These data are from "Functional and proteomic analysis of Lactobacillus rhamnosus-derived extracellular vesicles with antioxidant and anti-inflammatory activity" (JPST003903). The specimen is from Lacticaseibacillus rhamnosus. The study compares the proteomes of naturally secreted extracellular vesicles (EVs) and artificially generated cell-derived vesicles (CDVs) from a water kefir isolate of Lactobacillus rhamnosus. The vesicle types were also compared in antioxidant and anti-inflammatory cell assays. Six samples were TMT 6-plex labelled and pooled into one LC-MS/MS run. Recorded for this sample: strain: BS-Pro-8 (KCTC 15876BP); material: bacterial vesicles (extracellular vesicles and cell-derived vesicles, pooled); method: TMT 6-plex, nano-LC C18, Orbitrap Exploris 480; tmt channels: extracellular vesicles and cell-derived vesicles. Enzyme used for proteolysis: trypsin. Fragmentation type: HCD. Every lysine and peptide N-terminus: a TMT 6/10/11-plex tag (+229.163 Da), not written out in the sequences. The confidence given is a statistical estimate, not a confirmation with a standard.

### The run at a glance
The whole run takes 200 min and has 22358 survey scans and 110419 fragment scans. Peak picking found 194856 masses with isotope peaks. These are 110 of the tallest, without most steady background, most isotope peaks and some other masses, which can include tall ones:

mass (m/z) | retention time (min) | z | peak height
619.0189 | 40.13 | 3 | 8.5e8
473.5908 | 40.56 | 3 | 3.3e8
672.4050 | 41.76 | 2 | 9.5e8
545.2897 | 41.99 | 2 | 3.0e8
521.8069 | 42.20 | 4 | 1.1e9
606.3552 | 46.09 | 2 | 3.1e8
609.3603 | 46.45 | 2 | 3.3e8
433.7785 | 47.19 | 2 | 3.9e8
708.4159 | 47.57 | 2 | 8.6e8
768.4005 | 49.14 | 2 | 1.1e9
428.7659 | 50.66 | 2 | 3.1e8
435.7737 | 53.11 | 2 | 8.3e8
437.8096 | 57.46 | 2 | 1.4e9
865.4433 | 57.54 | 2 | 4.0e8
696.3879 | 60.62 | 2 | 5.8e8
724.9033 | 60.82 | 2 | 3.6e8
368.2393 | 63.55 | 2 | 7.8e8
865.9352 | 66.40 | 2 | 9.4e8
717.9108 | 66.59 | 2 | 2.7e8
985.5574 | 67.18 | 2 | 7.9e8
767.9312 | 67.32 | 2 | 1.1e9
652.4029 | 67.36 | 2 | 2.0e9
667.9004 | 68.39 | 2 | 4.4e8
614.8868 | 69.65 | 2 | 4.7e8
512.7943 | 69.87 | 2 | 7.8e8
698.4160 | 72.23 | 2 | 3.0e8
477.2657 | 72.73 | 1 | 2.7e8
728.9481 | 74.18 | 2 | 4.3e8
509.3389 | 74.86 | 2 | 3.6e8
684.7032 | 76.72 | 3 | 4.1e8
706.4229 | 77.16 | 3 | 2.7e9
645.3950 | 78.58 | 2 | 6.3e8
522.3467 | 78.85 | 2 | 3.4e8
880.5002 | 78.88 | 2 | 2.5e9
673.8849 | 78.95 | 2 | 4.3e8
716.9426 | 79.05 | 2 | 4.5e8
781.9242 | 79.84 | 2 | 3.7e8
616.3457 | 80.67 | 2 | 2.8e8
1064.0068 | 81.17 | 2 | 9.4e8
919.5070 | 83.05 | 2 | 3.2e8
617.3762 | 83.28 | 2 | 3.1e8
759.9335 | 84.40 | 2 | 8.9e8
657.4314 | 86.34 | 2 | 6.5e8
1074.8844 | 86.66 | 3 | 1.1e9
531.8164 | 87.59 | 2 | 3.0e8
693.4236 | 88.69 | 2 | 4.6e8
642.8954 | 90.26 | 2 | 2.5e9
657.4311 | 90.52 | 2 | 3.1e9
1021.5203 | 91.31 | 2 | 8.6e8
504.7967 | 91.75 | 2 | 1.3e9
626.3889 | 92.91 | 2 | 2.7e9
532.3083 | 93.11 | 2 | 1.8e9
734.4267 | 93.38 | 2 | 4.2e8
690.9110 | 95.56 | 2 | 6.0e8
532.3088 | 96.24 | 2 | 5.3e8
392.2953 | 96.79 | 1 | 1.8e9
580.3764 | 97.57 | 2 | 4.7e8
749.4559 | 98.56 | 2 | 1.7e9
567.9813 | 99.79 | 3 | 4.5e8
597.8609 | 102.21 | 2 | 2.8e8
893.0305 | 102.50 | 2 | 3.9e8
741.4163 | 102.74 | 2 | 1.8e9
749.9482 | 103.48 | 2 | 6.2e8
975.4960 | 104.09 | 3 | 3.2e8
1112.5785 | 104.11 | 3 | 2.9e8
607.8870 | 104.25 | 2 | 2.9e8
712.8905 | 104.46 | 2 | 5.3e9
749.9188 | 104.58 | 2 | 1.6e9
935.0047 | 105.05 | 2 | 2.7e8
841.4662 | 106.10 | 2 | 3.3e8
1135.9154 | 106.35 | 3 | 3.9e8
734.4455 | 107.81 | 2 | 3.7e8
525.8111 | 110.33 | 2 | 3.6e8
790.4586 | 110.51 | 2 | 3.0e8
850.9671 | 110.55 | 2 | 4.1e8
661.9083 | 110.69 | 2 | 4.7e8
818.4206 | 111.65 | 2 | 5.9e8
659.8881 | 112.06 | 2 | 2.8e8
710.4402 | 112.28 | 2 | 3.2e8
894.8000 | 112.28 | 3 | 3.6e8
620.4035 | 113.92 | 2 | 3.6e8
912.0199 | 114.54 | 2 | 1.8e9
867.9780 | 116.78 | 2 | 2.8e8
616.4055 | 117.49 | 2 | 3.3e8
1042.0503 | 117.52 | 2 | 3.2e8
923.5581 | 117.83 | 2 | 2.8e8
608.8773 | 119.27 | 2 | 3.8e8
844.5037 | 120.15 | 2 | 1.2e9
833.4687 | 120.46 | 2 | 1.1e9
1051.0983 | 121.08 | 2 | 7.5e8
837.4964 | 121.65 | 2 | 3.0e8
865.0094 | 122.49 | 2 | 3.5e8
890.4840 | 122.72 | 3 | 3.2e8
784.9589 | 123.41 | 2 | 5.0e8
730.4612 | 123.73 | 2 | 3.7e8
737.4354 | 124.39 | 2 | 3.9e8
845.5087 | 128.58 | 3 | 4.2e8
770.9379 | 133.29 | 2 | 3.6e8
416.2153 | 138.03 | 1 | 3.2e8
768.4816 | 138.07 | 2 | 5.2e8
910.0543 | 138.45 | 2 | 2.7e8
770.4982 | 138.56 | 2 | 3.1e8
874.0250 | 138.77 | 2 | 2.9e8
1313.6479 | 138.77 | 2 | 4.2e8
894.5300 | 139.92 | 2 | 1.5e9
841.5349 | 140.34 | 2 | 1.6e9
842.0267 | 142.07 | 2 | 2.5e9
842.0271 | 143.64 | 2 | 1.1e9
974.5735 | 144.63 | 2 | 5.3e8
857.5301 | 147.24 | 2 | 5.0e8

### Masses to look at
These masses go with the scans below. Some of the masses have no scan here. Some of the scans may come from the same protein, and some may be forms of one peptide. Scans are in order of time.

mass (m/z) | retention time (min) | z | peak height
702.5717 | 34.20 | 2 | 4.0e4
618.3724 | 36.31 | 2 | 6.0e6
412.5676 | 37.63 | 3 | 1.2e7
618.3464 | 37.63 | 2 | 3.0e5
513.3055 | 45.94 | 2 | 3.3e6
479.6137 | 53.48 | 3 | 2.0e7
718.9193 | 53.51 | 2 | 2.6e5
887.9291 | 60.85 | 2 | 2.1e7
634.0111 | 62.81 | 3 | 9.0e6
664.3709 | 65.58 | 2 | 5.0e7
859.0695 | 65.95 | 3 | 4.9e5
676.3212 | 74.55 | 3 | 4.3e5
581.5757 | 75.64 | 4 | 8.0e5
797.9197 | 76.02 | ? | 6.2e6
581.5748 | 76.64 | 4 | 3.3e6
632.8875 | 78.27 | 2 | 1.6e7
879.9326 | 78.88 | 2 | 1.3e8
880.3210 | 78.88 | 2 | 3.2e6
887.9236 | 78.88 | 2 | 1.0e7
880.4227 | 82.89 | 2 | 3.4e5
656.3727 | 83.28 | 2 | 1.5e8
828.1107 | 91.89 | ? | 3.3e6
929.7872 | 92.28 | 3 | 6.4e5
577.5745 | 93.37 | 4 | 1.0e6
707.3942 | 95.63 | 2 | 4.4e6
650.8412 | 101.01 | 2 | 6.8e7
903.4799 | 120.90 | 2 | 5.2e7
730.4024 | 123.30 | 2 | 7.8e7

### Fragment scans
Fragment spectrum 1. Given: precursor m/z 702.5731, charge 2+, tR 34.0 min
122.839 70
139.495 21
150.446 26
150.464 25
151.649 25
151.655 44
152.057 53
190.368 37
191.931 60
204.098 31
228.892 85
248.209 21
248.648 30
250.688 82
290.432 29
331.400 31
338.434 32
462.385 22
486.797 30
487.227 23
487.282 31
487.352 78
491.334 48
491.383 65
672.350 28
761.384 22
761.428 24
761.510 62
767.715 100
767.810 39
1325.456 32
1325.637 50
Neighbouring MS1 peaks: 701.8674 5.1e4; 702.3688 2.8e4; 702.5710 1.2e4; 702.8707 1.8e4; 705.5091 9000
Peak labels: none made
ID: none found

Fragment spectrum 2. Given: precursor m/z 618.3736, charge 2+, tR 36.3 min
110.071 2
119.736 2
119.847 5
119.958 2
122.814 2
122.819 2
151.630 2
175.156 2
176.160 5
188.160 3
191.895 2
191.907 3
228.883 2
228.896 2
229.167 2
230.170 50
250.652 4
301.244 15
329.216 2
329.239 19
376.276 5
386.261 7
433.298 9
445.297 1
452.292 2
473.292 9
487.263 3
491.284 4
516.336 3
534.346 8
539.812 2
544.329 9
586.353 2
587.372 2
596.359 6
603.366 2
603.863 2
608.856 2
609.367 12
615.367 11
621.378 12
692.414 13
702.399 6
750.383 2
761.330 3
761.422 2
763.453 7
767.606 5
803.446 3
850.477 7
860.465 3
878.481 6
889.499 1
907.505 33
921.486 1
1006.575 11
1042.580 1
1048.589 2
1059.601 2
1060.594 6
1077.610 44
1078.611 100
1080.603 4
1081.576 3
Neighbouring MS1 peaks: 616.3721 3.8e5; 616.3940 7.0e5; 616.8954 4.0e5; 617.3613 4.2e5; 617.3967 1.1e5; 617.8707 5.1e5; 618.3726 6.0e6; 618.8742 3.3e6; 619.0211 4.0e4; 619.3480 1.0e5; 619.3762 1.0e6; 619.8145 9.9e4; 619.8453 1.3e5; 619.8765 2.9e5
Peak labels: 376.276 [y1], 433.298 [y2], 534.346 [y3], 621.378 [y4], 692.414 [y5], 763.453 [y6], 850.477 [y7], 907.505 [y8], 329.239 [b1], 386.261 [b2], 473.292 [b3], 544.329 [b4], 615.367 [b5], 702.399 [b6], 803.446 [b7], 860.465 [b8], 516.336 [y3-18], 603.366 [y4-18], 889.499 [y8-18], 301.244 [a1], 445.297 [a3], 587.372 [a5], 609.367 [prec-18^2], 230.170 [tag ion]
ID: VGSAASTGK (99%)

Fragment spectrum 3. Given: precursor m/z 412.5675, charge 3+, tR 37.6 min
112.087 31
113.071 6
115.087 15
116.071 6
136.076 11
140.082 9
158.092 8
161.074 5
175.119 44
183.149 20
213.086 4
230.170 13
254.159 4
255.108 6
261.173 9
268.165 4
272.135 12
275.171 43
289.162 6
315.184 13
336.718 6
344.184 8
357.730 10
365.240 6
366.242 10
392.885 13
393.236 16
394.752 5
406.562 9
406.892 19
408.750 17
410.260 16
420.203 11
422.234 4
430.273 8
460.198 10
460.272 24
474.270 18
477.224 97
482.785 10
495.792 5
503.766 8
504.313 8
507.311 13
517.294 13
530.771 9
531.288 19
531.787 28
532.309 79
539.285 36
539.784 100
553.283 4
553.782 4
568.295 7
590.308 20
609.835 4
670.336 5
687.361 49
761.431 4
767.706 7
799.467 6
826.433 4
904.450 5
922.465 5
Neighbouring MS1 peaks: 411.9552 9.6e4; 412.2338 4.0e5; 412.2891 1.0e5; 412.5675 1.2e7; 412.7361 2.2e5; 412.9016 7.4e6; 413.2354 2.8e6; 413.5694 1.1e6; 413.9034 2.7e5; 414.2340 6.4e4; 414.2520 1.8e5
Peak labels: 175.119 [y1], 289.162 [y2], 420.203 [y3], 477.224 [y4], 590.308 [y5], 687.361 [y6], 344.184 [y6^2], 422.234 [y7^2], 393.236 [b1], 275.171 [b2^2], 408.750 [b5^2], 474.270 [b6^2], 531.288 [b7^2], 158.092 [y1-17], 272.135 [y2-17], 460.198 [y4-17], 670.336 [y6-17], 826.433 [y7-17], 532.309 [b2-17], 315.184 [b3-17^2], 799.467 [b5-17], 365.240 [a1], 406.562 [prec-18^3], 406.892 [prec-17^3], 254.159 [int RP], 268.165 [int PIG], 112.087 [imm R-17], 136.076 [imm Y], 230.170 [tag ion]
ID: YRPIGMNR (99%)

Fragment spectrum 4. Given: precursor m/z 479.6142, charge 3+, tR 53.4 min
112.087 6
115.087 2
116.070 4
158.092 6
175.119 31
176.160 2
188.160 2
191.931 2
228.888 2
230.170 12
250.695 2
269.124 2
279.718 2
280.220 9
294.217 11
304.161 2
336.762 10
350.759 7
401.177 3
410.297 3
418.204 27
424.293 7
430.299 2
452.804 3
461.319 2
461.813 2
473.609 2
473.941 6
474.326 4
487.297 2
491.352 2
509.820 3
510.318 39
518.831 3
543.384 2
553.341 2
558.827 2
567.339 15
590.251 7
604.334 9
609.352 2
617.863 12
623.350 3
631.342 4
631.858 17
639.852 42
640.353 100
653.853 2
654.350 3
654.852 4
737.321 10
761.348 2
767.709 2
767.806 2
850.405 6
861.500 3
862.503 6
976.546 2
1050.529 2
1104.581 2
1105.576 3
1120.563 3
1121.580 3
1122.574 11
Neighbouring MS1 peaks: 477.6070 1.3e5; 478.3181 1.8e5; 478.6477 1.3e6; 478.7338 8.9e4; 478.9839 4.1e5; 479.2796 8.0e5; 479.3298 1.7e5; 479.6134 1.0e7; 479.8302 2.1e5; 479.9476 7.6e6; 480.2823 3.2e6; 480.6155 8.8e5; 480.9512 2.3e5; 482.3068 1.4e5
Peak labels: 175.119 [y1], 304.161 [y2], 418.204 [y3], 590.251 [y5], 737.321 [y6], 850.405 [y7], 294.217 [b1^2], 350.759 [b2^2], 424.293 [b3^2], 452.804 [b4^2], 510.318 [b5^2], 567.339 [b6^2], 631.858 [b7^2], 158.092 [y1-17], 401.177 [y3-17], 558.827 [b6-17^2], 623.350 [b7-17^2], 473.609 [prec-18^3], 473.941 [prec-17^3], 112.087 [imm R-17], 230.170 [tag ion]
ID: KIFGDNER (99%)

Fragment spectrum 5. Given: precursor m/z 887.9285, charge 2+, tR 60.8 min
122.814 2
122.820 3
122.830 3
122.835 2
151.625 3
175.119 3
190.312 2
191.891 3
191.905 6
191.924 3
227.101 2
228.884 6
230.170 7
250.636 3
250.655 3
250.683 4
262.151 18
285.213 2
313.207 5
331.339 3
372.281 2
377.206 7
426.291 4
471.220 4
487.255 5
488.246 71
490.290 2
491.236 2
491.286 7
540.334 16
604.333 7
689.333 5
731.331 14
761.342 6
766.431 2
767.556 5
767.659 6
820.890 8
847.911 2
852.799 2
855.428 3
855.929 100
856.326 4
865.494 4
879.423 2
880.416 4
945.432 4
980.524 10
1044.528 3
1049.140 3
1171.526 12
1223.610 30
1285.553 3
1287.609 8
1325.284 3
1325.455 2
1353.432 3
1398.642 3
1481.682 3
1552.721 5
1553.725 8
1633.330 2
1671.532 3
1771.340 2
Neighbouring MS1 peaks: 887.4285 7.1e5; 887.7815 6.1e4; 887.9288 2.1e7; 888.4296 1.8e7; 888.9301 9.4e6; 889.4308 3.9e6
Peak labels: 175.119 [y1], 262.151 [y2], 488.246 [y4], 731.331 [y6], 945.432 [y8], 1171.526 [y10], 1398.642 [y12], 377.206 [b1], 490.290 [b2], 604.333 [b3], 1044.528 [b7], 1287.609 [b9], 471.220 [y4-17], 426.291 [b2-64], 540.334 [b3-64], 766.431 [b5-64], 865.494 [b6-64], 980.524 [b7-64], 1223.610 [b9-64], 855.929 [prec-64^2], 230.170 [tag ion]
ID: M[Oxidation]LNPEVDQDPESR (99%)

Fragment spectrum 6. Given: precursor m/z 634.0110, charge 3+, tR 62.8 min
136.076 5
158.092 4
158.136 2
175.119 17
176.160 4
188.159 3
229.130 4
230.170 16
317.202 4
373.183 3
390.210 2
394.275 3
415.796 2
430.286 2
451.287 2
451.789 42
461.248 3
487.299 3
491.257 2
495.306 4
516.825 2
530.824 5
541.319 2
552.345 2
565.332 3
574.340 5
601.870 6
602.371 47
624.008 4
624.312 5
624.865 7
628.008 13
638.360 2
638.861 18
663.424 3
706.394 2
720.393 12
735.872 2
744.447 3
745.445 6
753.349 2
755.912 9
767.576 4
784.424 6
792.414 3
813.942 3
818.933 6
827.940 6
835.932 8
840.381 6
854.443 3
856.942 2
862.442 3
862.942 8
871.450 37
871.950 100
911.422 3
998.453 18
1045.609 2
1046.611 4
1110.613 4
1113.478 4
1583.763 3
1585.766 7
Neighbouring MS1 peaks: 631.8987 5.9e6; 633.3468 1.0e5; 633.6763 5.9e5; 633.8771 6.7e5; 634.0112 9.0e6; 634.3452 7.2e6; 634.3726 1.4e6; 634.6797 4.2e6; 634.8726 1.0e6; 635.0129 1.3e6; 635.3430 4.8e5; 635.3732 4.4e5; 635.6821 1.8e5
Peak labels: 175.119 [y1], 390.210 [y4], 461.248 [y5], 624.312 [y6], 753.349 [y7], 840.381 [y8], 911.422 [y9], 998.453 [y10], 1113.478 [y11], 735.872 [y12^2], 792.414 [y13^2], 317.202 [b1], 430.286 [b2], 394.275 [b3^2], 451.789 [b4^2], 495.306 [b5^2], 530.824 [b6^2], 574.340 [b7^2], 638.861 [b8^2], 720.393 [b9^2], 755.912 [b10^2], 784.424 [b11^2], 827.940 [b12^2], 158.092 [y1-17], 229.130 [y2-17], 373.183 [y4-17], 565.332 [b7-18^2], 818.933 [b12-18^2], 854.443 [b13-18^2], 628.008 [prec-18^3], 136.076 [imm Y], 230.170 [tag ion]
ID: SLKDSASEYAGSAR (99%)

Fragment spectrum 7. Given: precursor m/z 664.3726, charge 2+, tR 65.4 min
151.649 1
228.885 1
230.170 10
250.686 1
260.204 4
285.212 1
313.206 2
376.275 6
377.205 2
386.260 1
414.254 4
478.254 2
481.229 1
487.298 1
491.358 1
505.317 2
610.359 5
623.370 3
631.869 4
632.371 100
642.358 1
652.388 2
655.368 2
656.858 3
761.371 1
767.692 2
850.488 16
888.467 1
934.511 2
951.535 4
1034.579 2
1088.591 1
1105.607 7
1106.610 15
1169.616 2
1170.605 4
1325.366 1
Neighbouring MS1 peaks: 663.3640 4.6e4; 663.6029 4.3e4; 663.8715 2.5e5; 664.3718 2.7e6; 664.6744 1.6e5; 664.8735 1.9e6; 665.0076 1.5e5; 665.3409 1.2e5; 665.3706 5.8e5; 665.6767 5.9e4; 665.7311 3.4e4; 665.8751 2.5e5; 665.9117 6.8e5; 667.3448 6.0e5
Peak labels: 376.275 [y1], 505.317 [y2], 652.388 [y3], 850.488 [y5], 951.535 [y6], 377.205 [b1], 478.254 [b2], 934.511 [y6-17], 414.254 [b2-64], 888.467 [b6-64], 632.371 [prec-64^2], 655.368 [prec-18^2], 230.170 [tag ion]
ID: M[Oxidation]TPTFEK (99%)

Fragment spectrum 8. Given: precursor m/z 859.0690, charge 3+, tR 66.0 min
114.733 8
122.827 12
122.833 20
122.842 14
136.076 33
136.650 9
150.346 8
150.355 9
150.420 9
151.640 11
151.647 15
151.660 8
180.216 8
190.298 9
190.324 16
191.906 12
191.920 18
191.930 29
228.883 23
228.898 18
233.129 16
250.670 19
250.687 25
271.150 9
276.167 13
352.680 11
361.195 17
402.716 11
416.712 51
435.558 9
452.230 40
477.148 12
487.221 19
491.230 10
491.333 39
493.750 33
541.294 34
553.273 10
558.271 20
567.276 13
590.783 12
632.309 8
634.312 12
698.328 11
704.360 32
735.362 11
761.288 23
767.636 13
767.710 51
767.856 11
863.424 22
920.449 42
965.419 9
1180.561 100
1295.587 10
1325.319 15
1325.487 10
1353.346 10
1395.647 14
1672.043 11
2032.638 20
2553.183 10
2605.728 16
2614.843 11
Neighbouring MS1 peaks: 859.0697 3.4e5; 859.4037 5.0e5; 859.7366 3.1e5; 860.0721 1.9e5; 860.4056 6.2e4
Peak labels: 276.167 [y2], 634.312 [y6], 735.362 [y7], 863.424 [y8], 920.449 [y9], 1180.561 [y11], 590.783 [y11^2], 1295.587 [y12], 541.294 [b3], 271.150 [b3^2], 704.360 [b4], 352.680 [b4^2], 416.712 [b5^2], 452.230 [b6^2], 567.276 [b8^2], 1395.647 [b10], 698.328 [b10^2], 493.750 [b7-18^2], 558.271 [b8-18^2], 136.076 [imm Y]
ID: SSHYQATEFDPYGQTGTAETR (99%)

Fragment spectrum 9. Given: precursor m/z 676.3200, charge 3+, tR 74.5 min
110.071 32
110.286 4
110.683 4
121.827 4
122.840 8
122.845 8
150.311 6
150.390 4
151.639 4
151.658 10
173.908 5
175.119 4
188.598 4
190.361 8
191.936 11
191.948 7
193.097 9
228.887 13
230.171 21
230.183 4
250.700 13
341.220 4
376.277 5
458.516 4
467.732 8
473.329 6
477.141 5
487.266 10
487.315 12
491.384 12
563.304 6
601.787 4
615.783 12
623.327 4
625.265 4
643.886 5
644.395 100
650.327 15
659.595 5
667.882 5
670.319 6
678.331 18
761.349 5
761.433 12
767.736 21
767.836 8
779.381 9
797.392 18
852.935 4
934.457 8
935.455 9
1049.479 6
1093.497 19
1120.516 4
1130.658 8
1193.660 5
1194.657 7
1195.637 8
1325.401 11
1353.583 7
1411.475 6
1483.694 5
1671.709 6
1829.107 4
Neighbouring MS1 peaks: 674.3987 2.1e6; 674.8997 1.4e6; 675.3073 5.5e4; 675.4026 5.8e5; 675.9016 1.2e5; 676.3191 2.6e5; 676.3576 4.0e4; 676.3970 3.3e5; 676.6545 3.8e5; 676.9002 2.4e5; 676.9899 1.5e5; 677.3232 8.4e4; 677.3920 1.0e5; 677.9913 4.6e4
Peak labels: 175.119 [y1], 487.266 [y4], 650.327 [y5], 797.392 [y6], 934.457 [y7], 467.732 [y7^2], 1049.479 [y8], 1120.516 [y9], 563.304 [b3], 678.331 [b4], 779.381 [b5], 1093.497 [b8], 615.783 [b9^2], 670.319 [prec-18^3], 110.071 [imm H], 230.171 [tag ion], 935.455 [y7+i]
ID: FGEDTQADHFYNTPR (99%)

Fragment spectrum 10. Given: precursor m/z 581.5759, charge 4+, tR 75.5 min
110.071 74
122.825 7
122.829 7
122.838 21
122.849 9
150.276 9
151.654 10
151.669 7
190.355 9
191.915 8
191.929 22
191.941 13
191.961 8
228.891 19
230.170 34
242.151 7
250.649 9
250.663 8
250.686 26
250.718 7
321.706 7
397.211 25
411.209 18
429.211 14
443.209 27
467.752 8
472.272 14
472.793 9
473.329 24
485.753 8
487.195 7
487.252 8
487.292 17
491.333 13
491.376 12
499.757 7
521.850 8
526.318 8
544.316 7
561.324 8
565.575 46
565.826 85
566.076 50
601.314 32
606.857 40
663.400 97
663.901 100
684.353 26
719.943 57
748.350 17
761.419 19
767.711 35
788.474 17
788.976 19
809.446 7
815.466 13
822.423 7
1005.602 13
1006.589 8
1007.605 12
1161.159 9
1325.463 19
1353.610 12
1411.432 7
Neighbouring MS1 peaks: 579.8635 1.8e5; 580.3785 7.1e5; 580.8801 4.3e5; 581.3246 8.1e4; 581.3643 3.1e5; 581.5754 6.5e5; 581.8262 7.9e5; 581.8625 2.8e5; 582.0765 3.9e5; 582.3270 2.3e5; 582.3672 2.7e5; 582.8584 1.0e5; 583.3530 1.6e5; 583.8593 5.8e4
Peak labels: 473.329 [y2], 815.466 [y5], 606.857 [y8^2], 663.400 [y9^2], 719.943 [y10^2], 788.474 [y11^2], 472.272 [b2], 601.314 [b3], 748.350 [b4], 443.209 [b5^2], 684.353 [b4-64], 565.575 [prec-64^4], 110.071 [imm H], 230.170 [tag ion], 565.826 [prec-64^4+i], 566.076 [prec-64^4+2i], 663.901 [y9^2+i], 788.976 [y11^2+i]
ID: NQEM[Oxidation]HILQIRPNMPK (99%)

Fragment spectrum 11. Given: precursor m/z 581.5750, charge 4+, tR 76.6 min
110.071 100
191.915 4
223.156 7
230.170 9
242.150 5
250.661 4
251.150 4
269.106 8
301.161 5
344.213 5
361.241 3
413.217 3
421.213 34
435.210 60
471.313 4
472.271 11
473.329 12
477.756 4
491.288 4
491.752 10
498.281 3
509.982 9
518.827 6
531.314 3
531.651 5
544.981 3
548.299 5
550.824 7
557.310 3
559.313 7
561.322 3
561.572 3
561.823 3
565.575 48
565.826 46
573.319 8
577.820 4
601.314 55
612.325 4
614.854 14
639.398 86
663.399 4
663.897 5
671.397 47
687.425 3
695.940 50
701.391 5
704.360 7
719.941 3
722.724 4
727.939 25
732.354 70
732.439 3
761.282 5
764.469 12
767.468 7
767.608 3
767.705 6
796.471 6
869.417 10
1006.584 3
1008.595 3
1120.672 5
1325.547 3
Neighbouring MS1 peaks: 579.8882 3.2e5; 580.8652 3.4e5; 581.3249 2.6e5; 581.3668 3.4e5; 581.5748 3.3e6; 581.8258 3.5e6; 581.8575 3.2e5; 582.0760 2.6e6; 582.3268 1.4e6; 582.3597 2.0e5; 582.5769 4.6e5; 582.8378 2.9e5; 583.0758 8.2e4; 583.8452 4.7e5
Same precursor as scan 10. A modification may sit on another residue here, which would move the fragments between the two sites. The peaks in common include that scan's b2, b3 and y2.
Peak labels: 473.329 [y2], 550.824 [y7^2], 614.854 [y8^2], 671.397 [y9^2], 727.939 [y10^2], 796.471 [y11^2], 531.314 [y11^3], 344.213 [b1], 472.271 [b2], 601.314 [b3], 732.354 [b4], 869.417 [b5], 435.210 [b5^2], 491.752 [b6^2], 548.299 [b7^2], 612.325 [b8^2], 498.281 [b10^3], 518.827 [y7-64^2], 639.398 [y9-64^2], 695.940 [y10-64^2], 764.469 [y11-64^2], 573.319 [a3], 704.360 [a4], 565.575 [prec-64^4], 223.156 [int HI-28], 242.150 [int LQ], 251.150 [int HI], 269.106 [int MH], 110.071 [imm H], 230.170 [tag ion], 531.651 [y11^3+i], 565.826 [prec-64^4+i]
ID: NQEMHILQIRPNM[Oxidation]PK (99%)

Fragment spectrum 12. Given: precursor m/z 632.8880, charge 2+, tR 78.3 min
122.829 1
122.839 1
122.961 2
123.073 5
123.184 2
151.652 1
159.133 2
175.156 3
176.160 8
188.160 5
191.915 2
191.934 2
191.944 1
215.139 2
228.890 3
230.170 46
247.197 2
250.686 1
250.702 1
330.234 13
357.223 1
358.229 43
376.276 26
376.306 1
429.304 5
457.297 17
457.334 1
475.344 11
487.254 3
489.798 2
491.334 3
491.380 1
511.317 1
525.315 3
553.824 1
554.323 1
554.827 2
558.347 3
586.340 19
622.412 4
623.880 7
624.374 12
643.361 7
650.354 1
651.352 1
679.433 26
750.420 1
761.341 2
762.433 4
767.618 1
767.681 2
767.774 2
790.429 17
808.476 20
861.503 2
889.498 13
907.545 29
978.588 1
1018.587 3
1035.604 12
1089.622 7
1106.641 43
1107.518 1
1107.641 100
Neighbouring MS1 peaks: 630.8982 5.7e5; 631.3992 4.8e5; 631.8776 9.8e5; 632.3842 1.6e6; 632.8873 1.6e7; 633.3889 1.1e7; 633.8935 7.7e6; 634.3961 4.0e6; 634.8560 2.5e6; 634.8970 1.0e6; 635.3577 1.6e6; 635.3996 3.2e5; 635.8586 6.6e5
Peak labels: 376.276 [y1], 475.344 [y2], 622.412 [y3], 679.433 [y4], 808.476 [y5], 907.545 [y6], 358.229 [b1], 457.297 [b2], 586.340 [b3], 643.361 [b4], 790.429 [b5], 889.498 [b6], 457.334 [y2-18], 330.234 [a1], 429.304 [a2], 558.347 [a3], 762.433 [a5], 861.503 [a6], 623.880 [prec-18^2], 624.374 [prec-17^2], 230.170 [tag ion]
ID: QVEGFVK (99%)

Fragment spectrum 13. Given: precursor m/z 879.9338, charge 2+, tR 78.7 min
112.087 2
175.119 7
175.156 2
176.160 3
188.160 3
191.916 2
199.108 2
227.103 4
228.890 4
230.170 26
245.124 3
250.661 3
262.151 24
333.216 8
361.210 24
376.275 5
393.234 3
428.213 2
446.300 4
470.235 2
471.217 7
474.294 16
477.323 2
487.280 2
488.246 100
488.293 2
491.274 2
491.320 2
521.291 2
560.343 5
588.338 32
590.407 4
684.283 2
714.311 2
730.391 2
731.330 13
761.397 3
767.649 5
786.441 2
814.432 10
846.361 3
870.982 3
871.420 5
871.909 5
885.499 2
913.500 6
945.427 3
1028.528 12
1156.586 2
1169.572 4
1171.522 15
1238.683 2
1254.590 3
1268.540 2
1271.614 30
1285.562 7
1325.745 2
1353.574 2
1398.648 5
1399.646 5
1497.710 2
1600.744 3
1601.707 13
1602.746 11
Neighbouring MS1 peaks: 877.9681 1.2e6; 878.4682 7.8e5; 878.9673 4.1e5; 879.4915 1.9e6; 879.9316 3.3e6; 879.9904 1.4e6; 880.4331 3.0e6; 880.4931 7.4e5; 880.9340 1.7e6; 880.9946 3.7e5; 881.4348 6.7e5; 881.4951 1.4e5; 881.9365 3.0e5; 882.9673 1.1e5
Relative to scan 5, this peptide measures about 15.99 Da lighter. The peaks in common include scan 5's y1, y2, y4, y6, y8, y10 and y12. Moved by the same mass: that scan's b1 to 361.210, b2 to 474.294, b3 to 588.338, b7 to 1028.528, b9 to 1271.614.
Peak labels: 175.119 [y1], 262.151 [y2], 488.246 [y4], 731.330 [y6], 846.361 [y7], 945.427 [y8], 1171.522 [y10], 1285.562 [y11], 1398.648 [y12], 361.210 [b1], 474.294 [b2], 588.338 [b3], 814.432 [b5], 913.500 [b6], 1028.528 [b7], 1156.586 [b8], 1271.614 [b9], 1497.710 [b11], 245.124 [y2-17], 470.235 [y4-18], 471.217 [y4-17], 714.311 [y6-17], 1268.540 [y11-17], 1254.590 [b9-17], 333.216 [a1], 446.300 [a2], 560.343 [a3], 786.441 [a5], 871.420 [prec-17^2], 199.108 [int PE-28], 227.103 [int PE], 684.283 [int PEVDQD], 112.087 [imm R-17], 230.170 [tag ion], 1399.646 [y12+i]
ID: MLNPEVDQDPESR (99%)

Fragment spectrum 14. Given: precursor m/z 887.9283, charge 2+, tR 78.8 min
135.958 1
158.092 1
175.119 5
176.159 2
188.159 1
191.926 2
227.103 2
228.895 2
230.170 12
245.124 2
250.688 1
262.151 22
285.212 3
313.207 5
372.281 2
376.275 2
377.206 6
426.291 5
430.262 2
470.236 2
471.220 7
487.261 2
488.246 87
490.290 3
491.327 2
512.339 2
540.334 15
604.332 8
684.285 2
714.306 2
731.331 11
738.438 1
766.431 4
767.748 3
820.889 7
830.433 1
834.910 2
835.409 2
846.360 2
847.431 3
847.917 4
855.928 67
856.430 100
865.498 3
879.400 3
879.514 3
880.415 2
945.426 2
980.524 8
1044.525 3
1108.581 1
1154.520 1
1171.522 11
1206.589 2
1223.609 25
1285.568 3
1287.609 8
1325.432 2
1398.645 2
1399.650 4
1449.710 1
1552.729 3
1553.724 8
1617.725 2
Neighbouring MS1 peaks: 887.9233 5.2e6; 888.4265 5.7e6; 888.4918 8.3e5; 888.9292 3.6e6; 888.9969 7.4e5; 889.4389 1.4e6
The same precursor as scan 5, but 18 min later. Recurring here: that scan's b9, y1, y2, y4, y6, y8, y10 and y12.
Peak labels: 175.119 [y1], 262.151 [y2], 488.246 [y4], 731.331 [y6], 846.360 [y7], 945.426 [y8], 1171.522 [y10], 1285.568 [y11], 1398.645 [y12], 377.206 [b1], 490.290 [b2], 604.332 [b3], 830.433 [b5], 1044.525 [b7], 1287.609 [b9], 158.092 [y1-17], 245.124 [y2-17], 470.236 [y4-18], 471.220 [y4-17], 714.306 [y6-17], 426.291 [b2-64], 540.334 [b3-64], 766.431 [b5-64], 865.498 [b6-64], 980.524 [b7-64], 1108.581 [b8-64], 1223.609 [b9-64], 1449.710 [b11-64], 855.928 [prec-64^2], 684.285 [int PEVDQD], 230.170 [tag ion], 856.430 [prec-64^2+i]
ID: M[Oxidation]LNPEVDQDPESR (99%)

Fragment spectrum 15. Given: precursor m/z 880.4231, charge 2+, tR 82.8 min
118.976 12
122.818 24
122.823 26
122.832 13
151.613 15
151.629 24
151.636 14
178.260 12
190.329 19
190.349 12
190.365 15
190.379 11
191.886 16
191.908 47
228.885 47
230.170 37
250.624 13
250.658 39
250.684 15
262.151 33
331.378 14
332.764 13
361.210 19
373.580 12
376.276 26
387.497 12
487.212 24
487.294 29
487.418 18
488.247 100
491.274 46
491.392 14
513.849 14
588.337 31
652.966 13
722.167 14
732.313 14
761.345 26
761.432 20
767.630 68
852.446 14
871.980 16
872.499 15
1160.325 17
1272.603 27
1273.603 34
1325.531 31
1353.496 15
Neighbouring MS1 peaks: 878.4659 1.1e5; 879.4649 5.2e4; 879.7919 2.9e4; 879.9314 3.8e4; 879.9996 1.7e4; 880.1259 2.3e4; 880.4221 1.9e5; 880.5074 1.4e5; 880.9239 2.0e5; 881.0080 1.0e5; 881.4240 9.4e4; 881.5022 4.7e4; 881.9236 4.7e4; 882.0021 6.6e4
Peak labels: none made
ID: none found

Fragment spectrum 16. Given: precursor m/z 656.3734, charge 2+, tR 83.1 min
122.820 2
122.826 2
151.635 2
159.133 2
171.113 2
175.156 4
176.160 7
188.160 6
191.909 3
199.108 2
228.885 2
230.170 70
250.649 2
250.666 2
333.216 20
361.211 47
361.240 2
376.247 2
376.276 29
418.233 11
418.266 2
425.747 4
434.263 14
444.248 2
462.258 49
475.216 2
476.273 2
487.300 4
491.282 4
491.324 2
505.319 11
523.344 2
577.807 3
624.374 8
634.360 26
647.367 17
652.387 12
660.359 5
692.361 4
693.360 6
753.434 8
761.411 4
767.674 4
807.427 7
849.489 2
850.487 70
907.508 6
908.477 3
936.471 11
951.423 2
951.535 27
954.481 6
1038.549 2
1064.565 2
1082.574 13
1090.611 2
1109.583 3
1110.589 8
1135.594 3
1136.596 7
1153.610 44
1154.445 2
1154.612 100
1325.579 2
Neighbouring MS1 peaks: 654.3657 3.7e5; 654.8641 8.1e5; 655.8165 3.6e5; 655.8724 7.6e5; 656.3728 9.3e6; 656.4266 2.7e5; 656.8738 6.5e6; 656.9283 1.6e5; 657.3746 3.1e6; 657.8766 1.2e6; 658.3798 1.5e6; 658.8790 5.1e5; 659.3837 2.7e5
Against scan 7, this peptide measures about 16.00 Da lighter. The peaks in common include scan 7's y1, y2, y3, y5 and y6. Shifted by that mass: that scan's b1 to 361.211, b2 to 462.258.
Peak labels: 376.276 [y1], 505.319 [y2], 652.387 [y3], 753.434 [y4], 850.487 [y5], 425.747 [y5^2], 951.535 [y6], 476.273 [y6^2], 361.211 [b1], 462.258 [b2], 660.359 [b4], 807.427 [b5], 936.471 [b6], 444.248 [b2-18], 333.216 [a1], 434.263 [a2], 908.477 [a6], 647.367 [prec-18^2], 171.113 [int TP-28], 199.108 [int TP], 475.216 [int PTFE], 230.170 [tag ion]
ID: MTPTFEK (99%)

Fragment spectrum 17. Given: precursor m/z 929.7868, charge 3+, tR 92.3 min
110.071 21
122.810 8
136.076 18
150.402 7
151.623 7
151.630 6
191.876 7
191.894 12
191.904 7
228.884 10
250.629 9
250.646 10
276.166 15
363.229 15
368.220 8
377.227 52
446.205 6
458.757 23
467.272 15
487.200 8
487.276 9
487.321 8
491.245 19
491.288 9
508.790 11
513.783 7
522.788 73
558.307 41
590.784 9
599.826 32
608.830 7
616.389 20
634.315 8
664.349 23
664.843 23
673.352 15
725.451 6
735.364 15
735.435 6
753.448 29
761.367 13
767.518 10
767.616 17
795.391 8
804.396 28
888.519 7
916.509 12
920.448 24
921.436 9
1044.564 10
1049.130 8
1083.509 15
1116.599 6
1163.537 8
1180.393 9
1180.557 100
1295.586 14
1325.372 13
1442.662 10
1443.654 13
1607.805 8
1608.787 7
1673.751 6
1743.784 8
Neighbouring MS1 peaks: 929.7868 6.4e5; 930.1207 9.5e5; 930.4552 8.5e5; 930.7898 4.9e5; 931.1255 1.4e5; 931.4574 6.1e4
Compared with scan 8, this peptide measures about 212.15 Da heavier. The peaks in common include that scan's y2, y6, y7, y9, y11, y11^2 and y12. Moved by the same mass, divided by the ion's charge: scan 8's b3 to 753.448 (b5 here), b3^2 to 377.227 (b5^2 here), b4 to 916.509 (b6 here), b4^2 to 458.757 (b6^2 here), b5^2 to 522.788 (b7^2 here).
Peak labels: 276.166 [y2], 634.315 [y6], 735.364 [y7], 920.448 [y9], 1083.509 [y10], 1180.557 [y11], 590.784 [y11^2], 1295.586 [y12], 1442.662 [y13], 1743.784 [y16], 616.389 [b4], 753.448 [b5], 377.227 [b5^2], 916.509 [b6], 458.757 [b6^2], 1044.564 [b7], 522.788 [b7^2], 558.307 [b8^2], 608.830 [b9^2], 673.352 [b10^2], 1607.805 [b12], 804.396 [b12^2], 1163.537 [y11-17], 735.435 [b5-18], 368.220 [b5-18^2], 513.783 [b7-18^2], 599.826 [b9-18^2], 664.349 [b10-18^2], 664.843 [b10-17^2], 795.391 [b12-18^2], 725.451 [a5], 888.519 [a6], 446.205 [int PYGQ], 110.071 [imm H], 136.076 [imm Y], 1443.654 [y13+i]
ID: VLSSHYQATEFDPYGQTGTAETR (99%)

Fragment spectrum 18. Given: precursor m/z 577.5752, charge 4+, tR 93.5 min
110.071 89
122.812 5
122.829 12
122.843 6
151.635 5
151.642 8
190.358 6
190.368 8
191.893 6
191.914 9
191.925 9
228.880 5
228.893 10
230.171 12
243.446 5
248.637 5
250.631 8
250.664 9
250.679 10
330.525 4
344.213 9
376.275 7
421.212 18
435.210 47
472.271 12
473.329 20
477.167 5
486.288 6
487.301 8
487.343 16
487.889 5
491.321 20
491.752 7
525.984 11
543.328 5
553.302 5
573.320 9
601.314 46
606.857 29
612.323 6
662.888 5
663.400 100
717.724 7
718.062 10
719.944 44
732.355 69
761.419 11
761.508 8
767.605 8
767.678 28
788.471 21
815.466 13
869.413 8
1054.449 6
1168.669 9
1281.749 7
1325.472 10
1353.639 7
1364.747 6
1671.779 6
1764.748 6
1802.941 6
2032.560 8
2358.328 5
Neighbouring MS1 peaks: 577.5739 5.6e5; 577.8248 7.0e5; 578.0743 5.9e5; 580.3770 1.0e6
Relative to scan 11, this peptide measures about 16.00 Da lighter. Shared peaks include that scan's b2, b3, b4, b5, b5^2, b6^2, b8^2 and y2. Moved by the same mass, divided by the ion's charge: that scan's y8^2 to 606.857, y9^2 to 663.400, y10^2 to 719.944, y11^2 to 788.471, y11^3 to 525.984.
Peak labels: 376.275 [y1], 473.329 [y2], 815.466 [y5], 486.288 [y6^2], 606.857 [y8^2], 663.400 [y9^2], 719.944 [y10^2], 788.471 [y11^2], 525.984 [y11^3], 344.213 [b1], 472.271 [b2], 601.314 [b3], 732.355 [b4], 869.413 [b5], 435.210 [b5^2], 491.752 [b6^2], 612.323 [b8^2], 573.320 [prec-17^4], 110.071 [imm H], 230.171 [tag ion]
ID: NQEMHILQIRPNMPK (99%)

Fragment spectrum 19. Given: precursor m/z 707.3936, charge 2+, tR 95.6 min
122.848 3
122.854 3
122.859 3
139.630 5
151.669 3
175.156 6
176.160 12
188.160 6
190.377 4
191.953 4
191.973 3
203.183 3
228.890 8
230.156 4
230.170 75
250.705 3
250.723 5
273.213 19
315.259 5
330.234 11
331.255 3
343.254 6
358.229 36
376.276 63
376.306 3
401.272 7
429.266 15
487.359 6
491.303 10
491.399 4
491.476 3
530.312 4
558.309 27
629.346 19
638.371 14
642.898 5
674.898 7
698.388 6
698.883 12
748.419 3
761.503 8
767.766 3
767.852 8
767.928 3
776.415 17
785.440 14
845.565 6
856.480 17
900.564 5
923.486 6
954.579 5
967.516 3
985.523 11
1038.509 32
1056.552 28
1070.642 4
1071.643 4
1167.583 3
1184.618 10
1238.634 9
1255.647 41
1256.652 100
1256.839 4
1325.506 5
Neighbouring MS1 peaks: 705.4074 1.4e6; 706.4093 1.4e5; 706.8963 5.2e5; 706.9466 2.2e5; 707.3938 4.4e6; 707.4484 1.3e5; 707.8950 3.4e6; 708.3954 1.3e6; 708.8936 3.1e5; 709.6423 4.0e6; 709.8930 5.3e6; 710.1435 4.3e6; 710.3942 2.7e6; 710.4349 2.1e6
Peak labels: 376.276 [y1], 491.303 [y2], 638.371 [y3], 785.440 [y4], 856.480 [y5], 985.523 [y6], 1056.552 [y7], 358.229 [b1], 429.266 [b2], 558.309 [b3], 629.346 [b4], 776.415 [b5], 923.486 [b6], 1038.509 [b7], 967.516 [y6-18], 330.234 [a1], 401.272 [a2], 530.312 [a3], 748.419 [a5], 698.388 [prec-18^2], 698.883 [prec-17^2], 230.170 [tag ion]
ID: QAEAFFDK (99%)

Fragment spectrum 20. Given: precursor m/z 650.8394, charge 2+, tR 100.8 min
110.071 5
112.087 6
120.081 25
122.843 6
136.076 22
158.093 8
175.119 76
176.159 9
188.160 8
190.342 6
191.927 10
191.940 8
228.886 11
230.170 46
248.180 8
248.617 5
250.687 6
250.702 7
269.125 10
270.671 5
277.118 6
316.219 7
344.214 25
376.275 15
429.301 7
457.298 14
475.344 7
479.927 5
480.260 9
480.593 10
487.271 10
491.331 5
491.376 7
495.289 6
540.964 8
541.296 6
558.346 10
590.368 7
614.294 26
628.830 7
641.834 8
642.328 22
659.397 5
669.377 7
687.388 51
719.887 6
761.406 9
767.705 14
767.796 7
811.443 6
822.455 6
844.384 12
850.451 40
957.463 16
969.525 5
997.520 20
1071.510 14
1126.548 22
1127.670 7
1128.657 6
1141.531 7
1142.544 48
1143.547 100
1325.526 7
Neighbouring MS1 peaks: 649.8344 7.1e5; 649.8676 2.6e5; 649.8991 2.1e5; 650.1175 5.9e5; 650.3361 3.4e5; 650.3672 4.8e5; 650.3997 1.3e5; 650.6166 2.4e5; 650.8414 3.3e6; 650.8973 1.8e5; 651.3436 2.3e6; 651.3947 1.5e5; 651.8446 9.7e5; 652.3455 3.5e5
Peak labels: 175.119 [y1], 614.294 [y4], 844.384 [y6], 957.463 [y7], 344.214 [b1], 457.298 [b2], 558.346 [b3], 687.388 [b4], 850.451 [b5], 997.520 [b6], 158.093 [y1-17], 669.377 [b4-18], 316.219 [a1], 429.301 [a2], 659.397 [a4], 822.455 [a5], 969.525 [a6], 641.834 [prec-18^2], 642.328 [prec-17^2], 277.118 [int FE], 112.087 [imm R-17], 120.081 [imm F], 136.076 [imm Y], 230.170 [tag ion]
ID: NLTEYFER (99%)

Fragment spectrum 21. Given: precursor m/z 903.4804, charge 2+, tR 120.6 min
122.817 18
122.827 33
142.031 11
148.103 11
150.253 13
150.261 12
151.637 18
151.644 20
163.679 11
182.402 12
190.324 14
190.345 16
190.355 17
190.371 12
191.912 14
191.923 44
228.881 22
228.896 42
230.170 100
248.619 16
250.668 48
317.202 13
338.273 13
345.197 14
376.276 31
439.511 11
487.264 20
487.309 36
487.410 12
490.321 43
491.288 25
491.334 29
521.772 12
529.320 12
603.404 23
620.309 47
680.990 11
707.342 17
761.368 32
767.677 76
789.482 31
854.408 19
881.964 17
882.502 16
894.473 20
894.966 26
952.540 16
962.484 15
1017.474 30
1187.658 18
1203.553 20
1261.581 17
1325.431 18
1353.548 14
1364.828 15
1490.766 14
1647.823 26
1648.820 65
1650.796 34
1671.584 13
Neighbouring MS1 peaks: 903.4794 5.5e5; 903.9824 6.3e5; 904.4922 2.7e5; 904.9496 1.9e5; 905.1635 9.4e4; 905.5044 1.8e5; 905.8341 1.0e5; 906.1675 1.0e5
Peak labels: 376.276 [y1], 490.321 [y2], 603.404 [y3], 789.482 [y4], 952.540 [y5], 317.202 [b1], 620.309 [b4], 707.342 [b5], 854.408 [b6], 1017.474 [b7], 1203.553 [b8], 894.473 [prec-18^2], 894.966 [prec-17^2], 230.170 [tag ion]
ID: SSTDSFYWLNK (99%)

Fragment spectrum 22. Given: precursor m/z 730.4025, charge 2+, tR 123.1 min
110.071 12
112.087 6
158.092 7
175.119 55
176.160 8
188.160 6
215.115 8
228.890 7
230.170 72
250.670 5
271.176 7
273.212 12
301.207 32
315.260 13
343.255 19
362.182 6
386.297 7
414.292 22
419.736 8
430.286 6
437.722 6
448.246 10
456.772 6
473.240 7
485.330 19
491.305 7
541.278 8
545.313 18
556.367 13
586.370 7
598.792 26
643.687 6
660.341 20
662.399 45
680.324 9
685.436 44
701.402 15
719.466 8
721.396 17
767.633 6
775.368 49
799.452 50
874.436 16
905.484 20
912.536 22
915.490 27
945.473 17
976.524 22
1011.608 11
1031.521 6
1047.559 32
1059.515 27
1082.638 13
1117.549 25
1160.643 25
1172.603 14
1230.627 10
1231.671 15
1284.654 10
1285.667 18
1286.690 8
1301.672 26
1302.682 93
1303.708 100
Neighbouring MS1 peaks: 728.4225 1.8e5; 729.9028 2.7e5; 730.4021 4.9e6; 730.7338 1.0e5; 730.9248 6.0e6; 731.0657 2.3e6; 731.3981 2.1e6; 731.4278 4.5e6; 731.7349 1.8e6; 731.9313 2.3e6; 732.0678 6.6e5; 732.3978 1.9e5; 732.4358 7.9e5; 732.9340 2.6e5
Peak labels: 175.119 [y1], 586.370 [y5], 685.436 [y6], 915.490 [y8], 1117.549 [y10], 343.255 [b1], 430.286 [b2], 545.313 [b3], 660.341 [b4], 775.368 [b5], 874.436 [b6], 945.473 [b7], 1059.515 [b8], 1172.603 [b9], 158.092 [y1-17], 271.176 [y2-17], 315.260 [a1], 1031.521 [a8], 721.396 [prec-18^2], 112.087 [imm R-17], 230.170 [tag ion]
ID: LSDDDVANLLR (99%)

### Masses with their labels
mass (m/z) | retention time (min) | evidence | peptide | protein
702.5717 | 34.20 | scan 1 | no label | -
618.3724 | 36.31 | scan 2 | VGSAASTGK | Cytochrome O ubiquinol oxidase (A0A171J2X7)
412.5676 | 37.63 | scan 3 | YRPIGMNR | Dipeptidase (A0A508YL08)
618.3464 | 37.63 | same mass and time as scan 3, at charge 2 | YRPIGMNR | Dipeptidase (A0A508YL08)
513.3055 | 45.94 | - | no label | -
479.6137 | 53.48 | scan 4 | KIFGDNER | Uncharacterized protein (A0A508Z2K8)
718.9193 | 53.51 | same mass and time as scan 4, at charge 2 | KIFGDNER | Uncharacterized protein (A0A508Z2K8)
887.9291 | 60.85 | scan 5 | M[Oxidation]LNPEVDQDPESR | Dipeptidase (A0A508YL08)
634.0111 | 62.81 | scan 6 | SLKDSASEYAGSAR | Uncharacterized protein (A0A508Z2K8)
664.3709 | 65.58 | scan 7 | M[Oxidation]TPTFEK | Dipeptidase (A0A508YL08)
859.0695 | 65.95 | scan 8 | SSHYQATEFDPYGQTGTAETR | Dipeptidase (A0A508YL08)
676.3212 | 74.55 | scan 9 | FGEDTQADHFYNTPR | Dipeptidase (A0A508YL08)
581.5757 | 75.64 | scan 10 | NQEM[Oxidation]HILQIRPNMPK | Dipeptidase (A0A508YL08)
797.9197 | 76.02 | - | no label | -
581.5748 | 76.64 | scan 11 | NQEMHILQIRPNM[Oxidation]PK | Dipeptidase (A0A508YL08)
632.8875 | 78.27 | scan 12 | QVEGFVK | Uncharacterized protein (A0A508Z2K8)
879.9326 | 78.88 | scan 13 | MLNPEVDQDPESR | Dipeptidase (A0A508YL08)
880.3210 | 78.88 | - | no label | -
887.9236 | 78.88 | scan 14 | M[Oxidation]LNPEVDQDPESR | Dipeptidase (A0A508YL08)
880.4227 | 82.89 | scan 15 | no label | -
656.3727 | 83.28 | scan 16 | MTPTFEK | Dipeptidase (A0A508YL08)
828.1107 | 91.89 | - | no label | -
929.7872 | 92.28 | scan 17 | VLSSHYQATEFDPYGQTGTAETR | Dipeptidase (A0A508YL08)
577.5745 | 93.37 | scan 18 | NQEMHILQIRPNMPK | Dipeptidase (A0A508YL08)
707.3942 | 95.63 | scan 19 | QAEAFFDK | Cytochrome O ubiquinol oxidase (A0A171J2X7)
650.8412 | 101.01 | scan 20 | NLTEYFER | Uncharacterized protein (A0A508Z2K8)
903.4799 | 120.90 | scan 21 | SSTDSFYWLNK | Dipeptidase (A0A508YL08)
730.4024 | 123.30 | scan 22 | LSDDDVANLLR | Uncharacterized protein (A0A508Z2K8)

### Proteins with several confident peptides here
- Scans 2 and 19: 2 peptides of Cytochrome O ubiquinol oxidase (E6L36_10925, A0A171J2X7). These scans cover residues 93-101 and 115-122 of its 217 residues.
- Scans 3, 5, 7, 8, 9, 10, 11, 13, 14, 16, 17, 18 and 21: 8 peptides of Dipeptidase (BWR10_00190, A0A508YL08). These scans cover residues 235-249, 256-268, 288-310, 313-335, 375-385 and 470-476 of its 480 residues.
- Scans 4, 6, 12, 20 and 22: 5 peptides of Uncharacterized protein (E6L36_03465, A0A508Z2K8). These scans cover residues 27-34, 40-54, 62-72 and 79-92 of its 108 residues.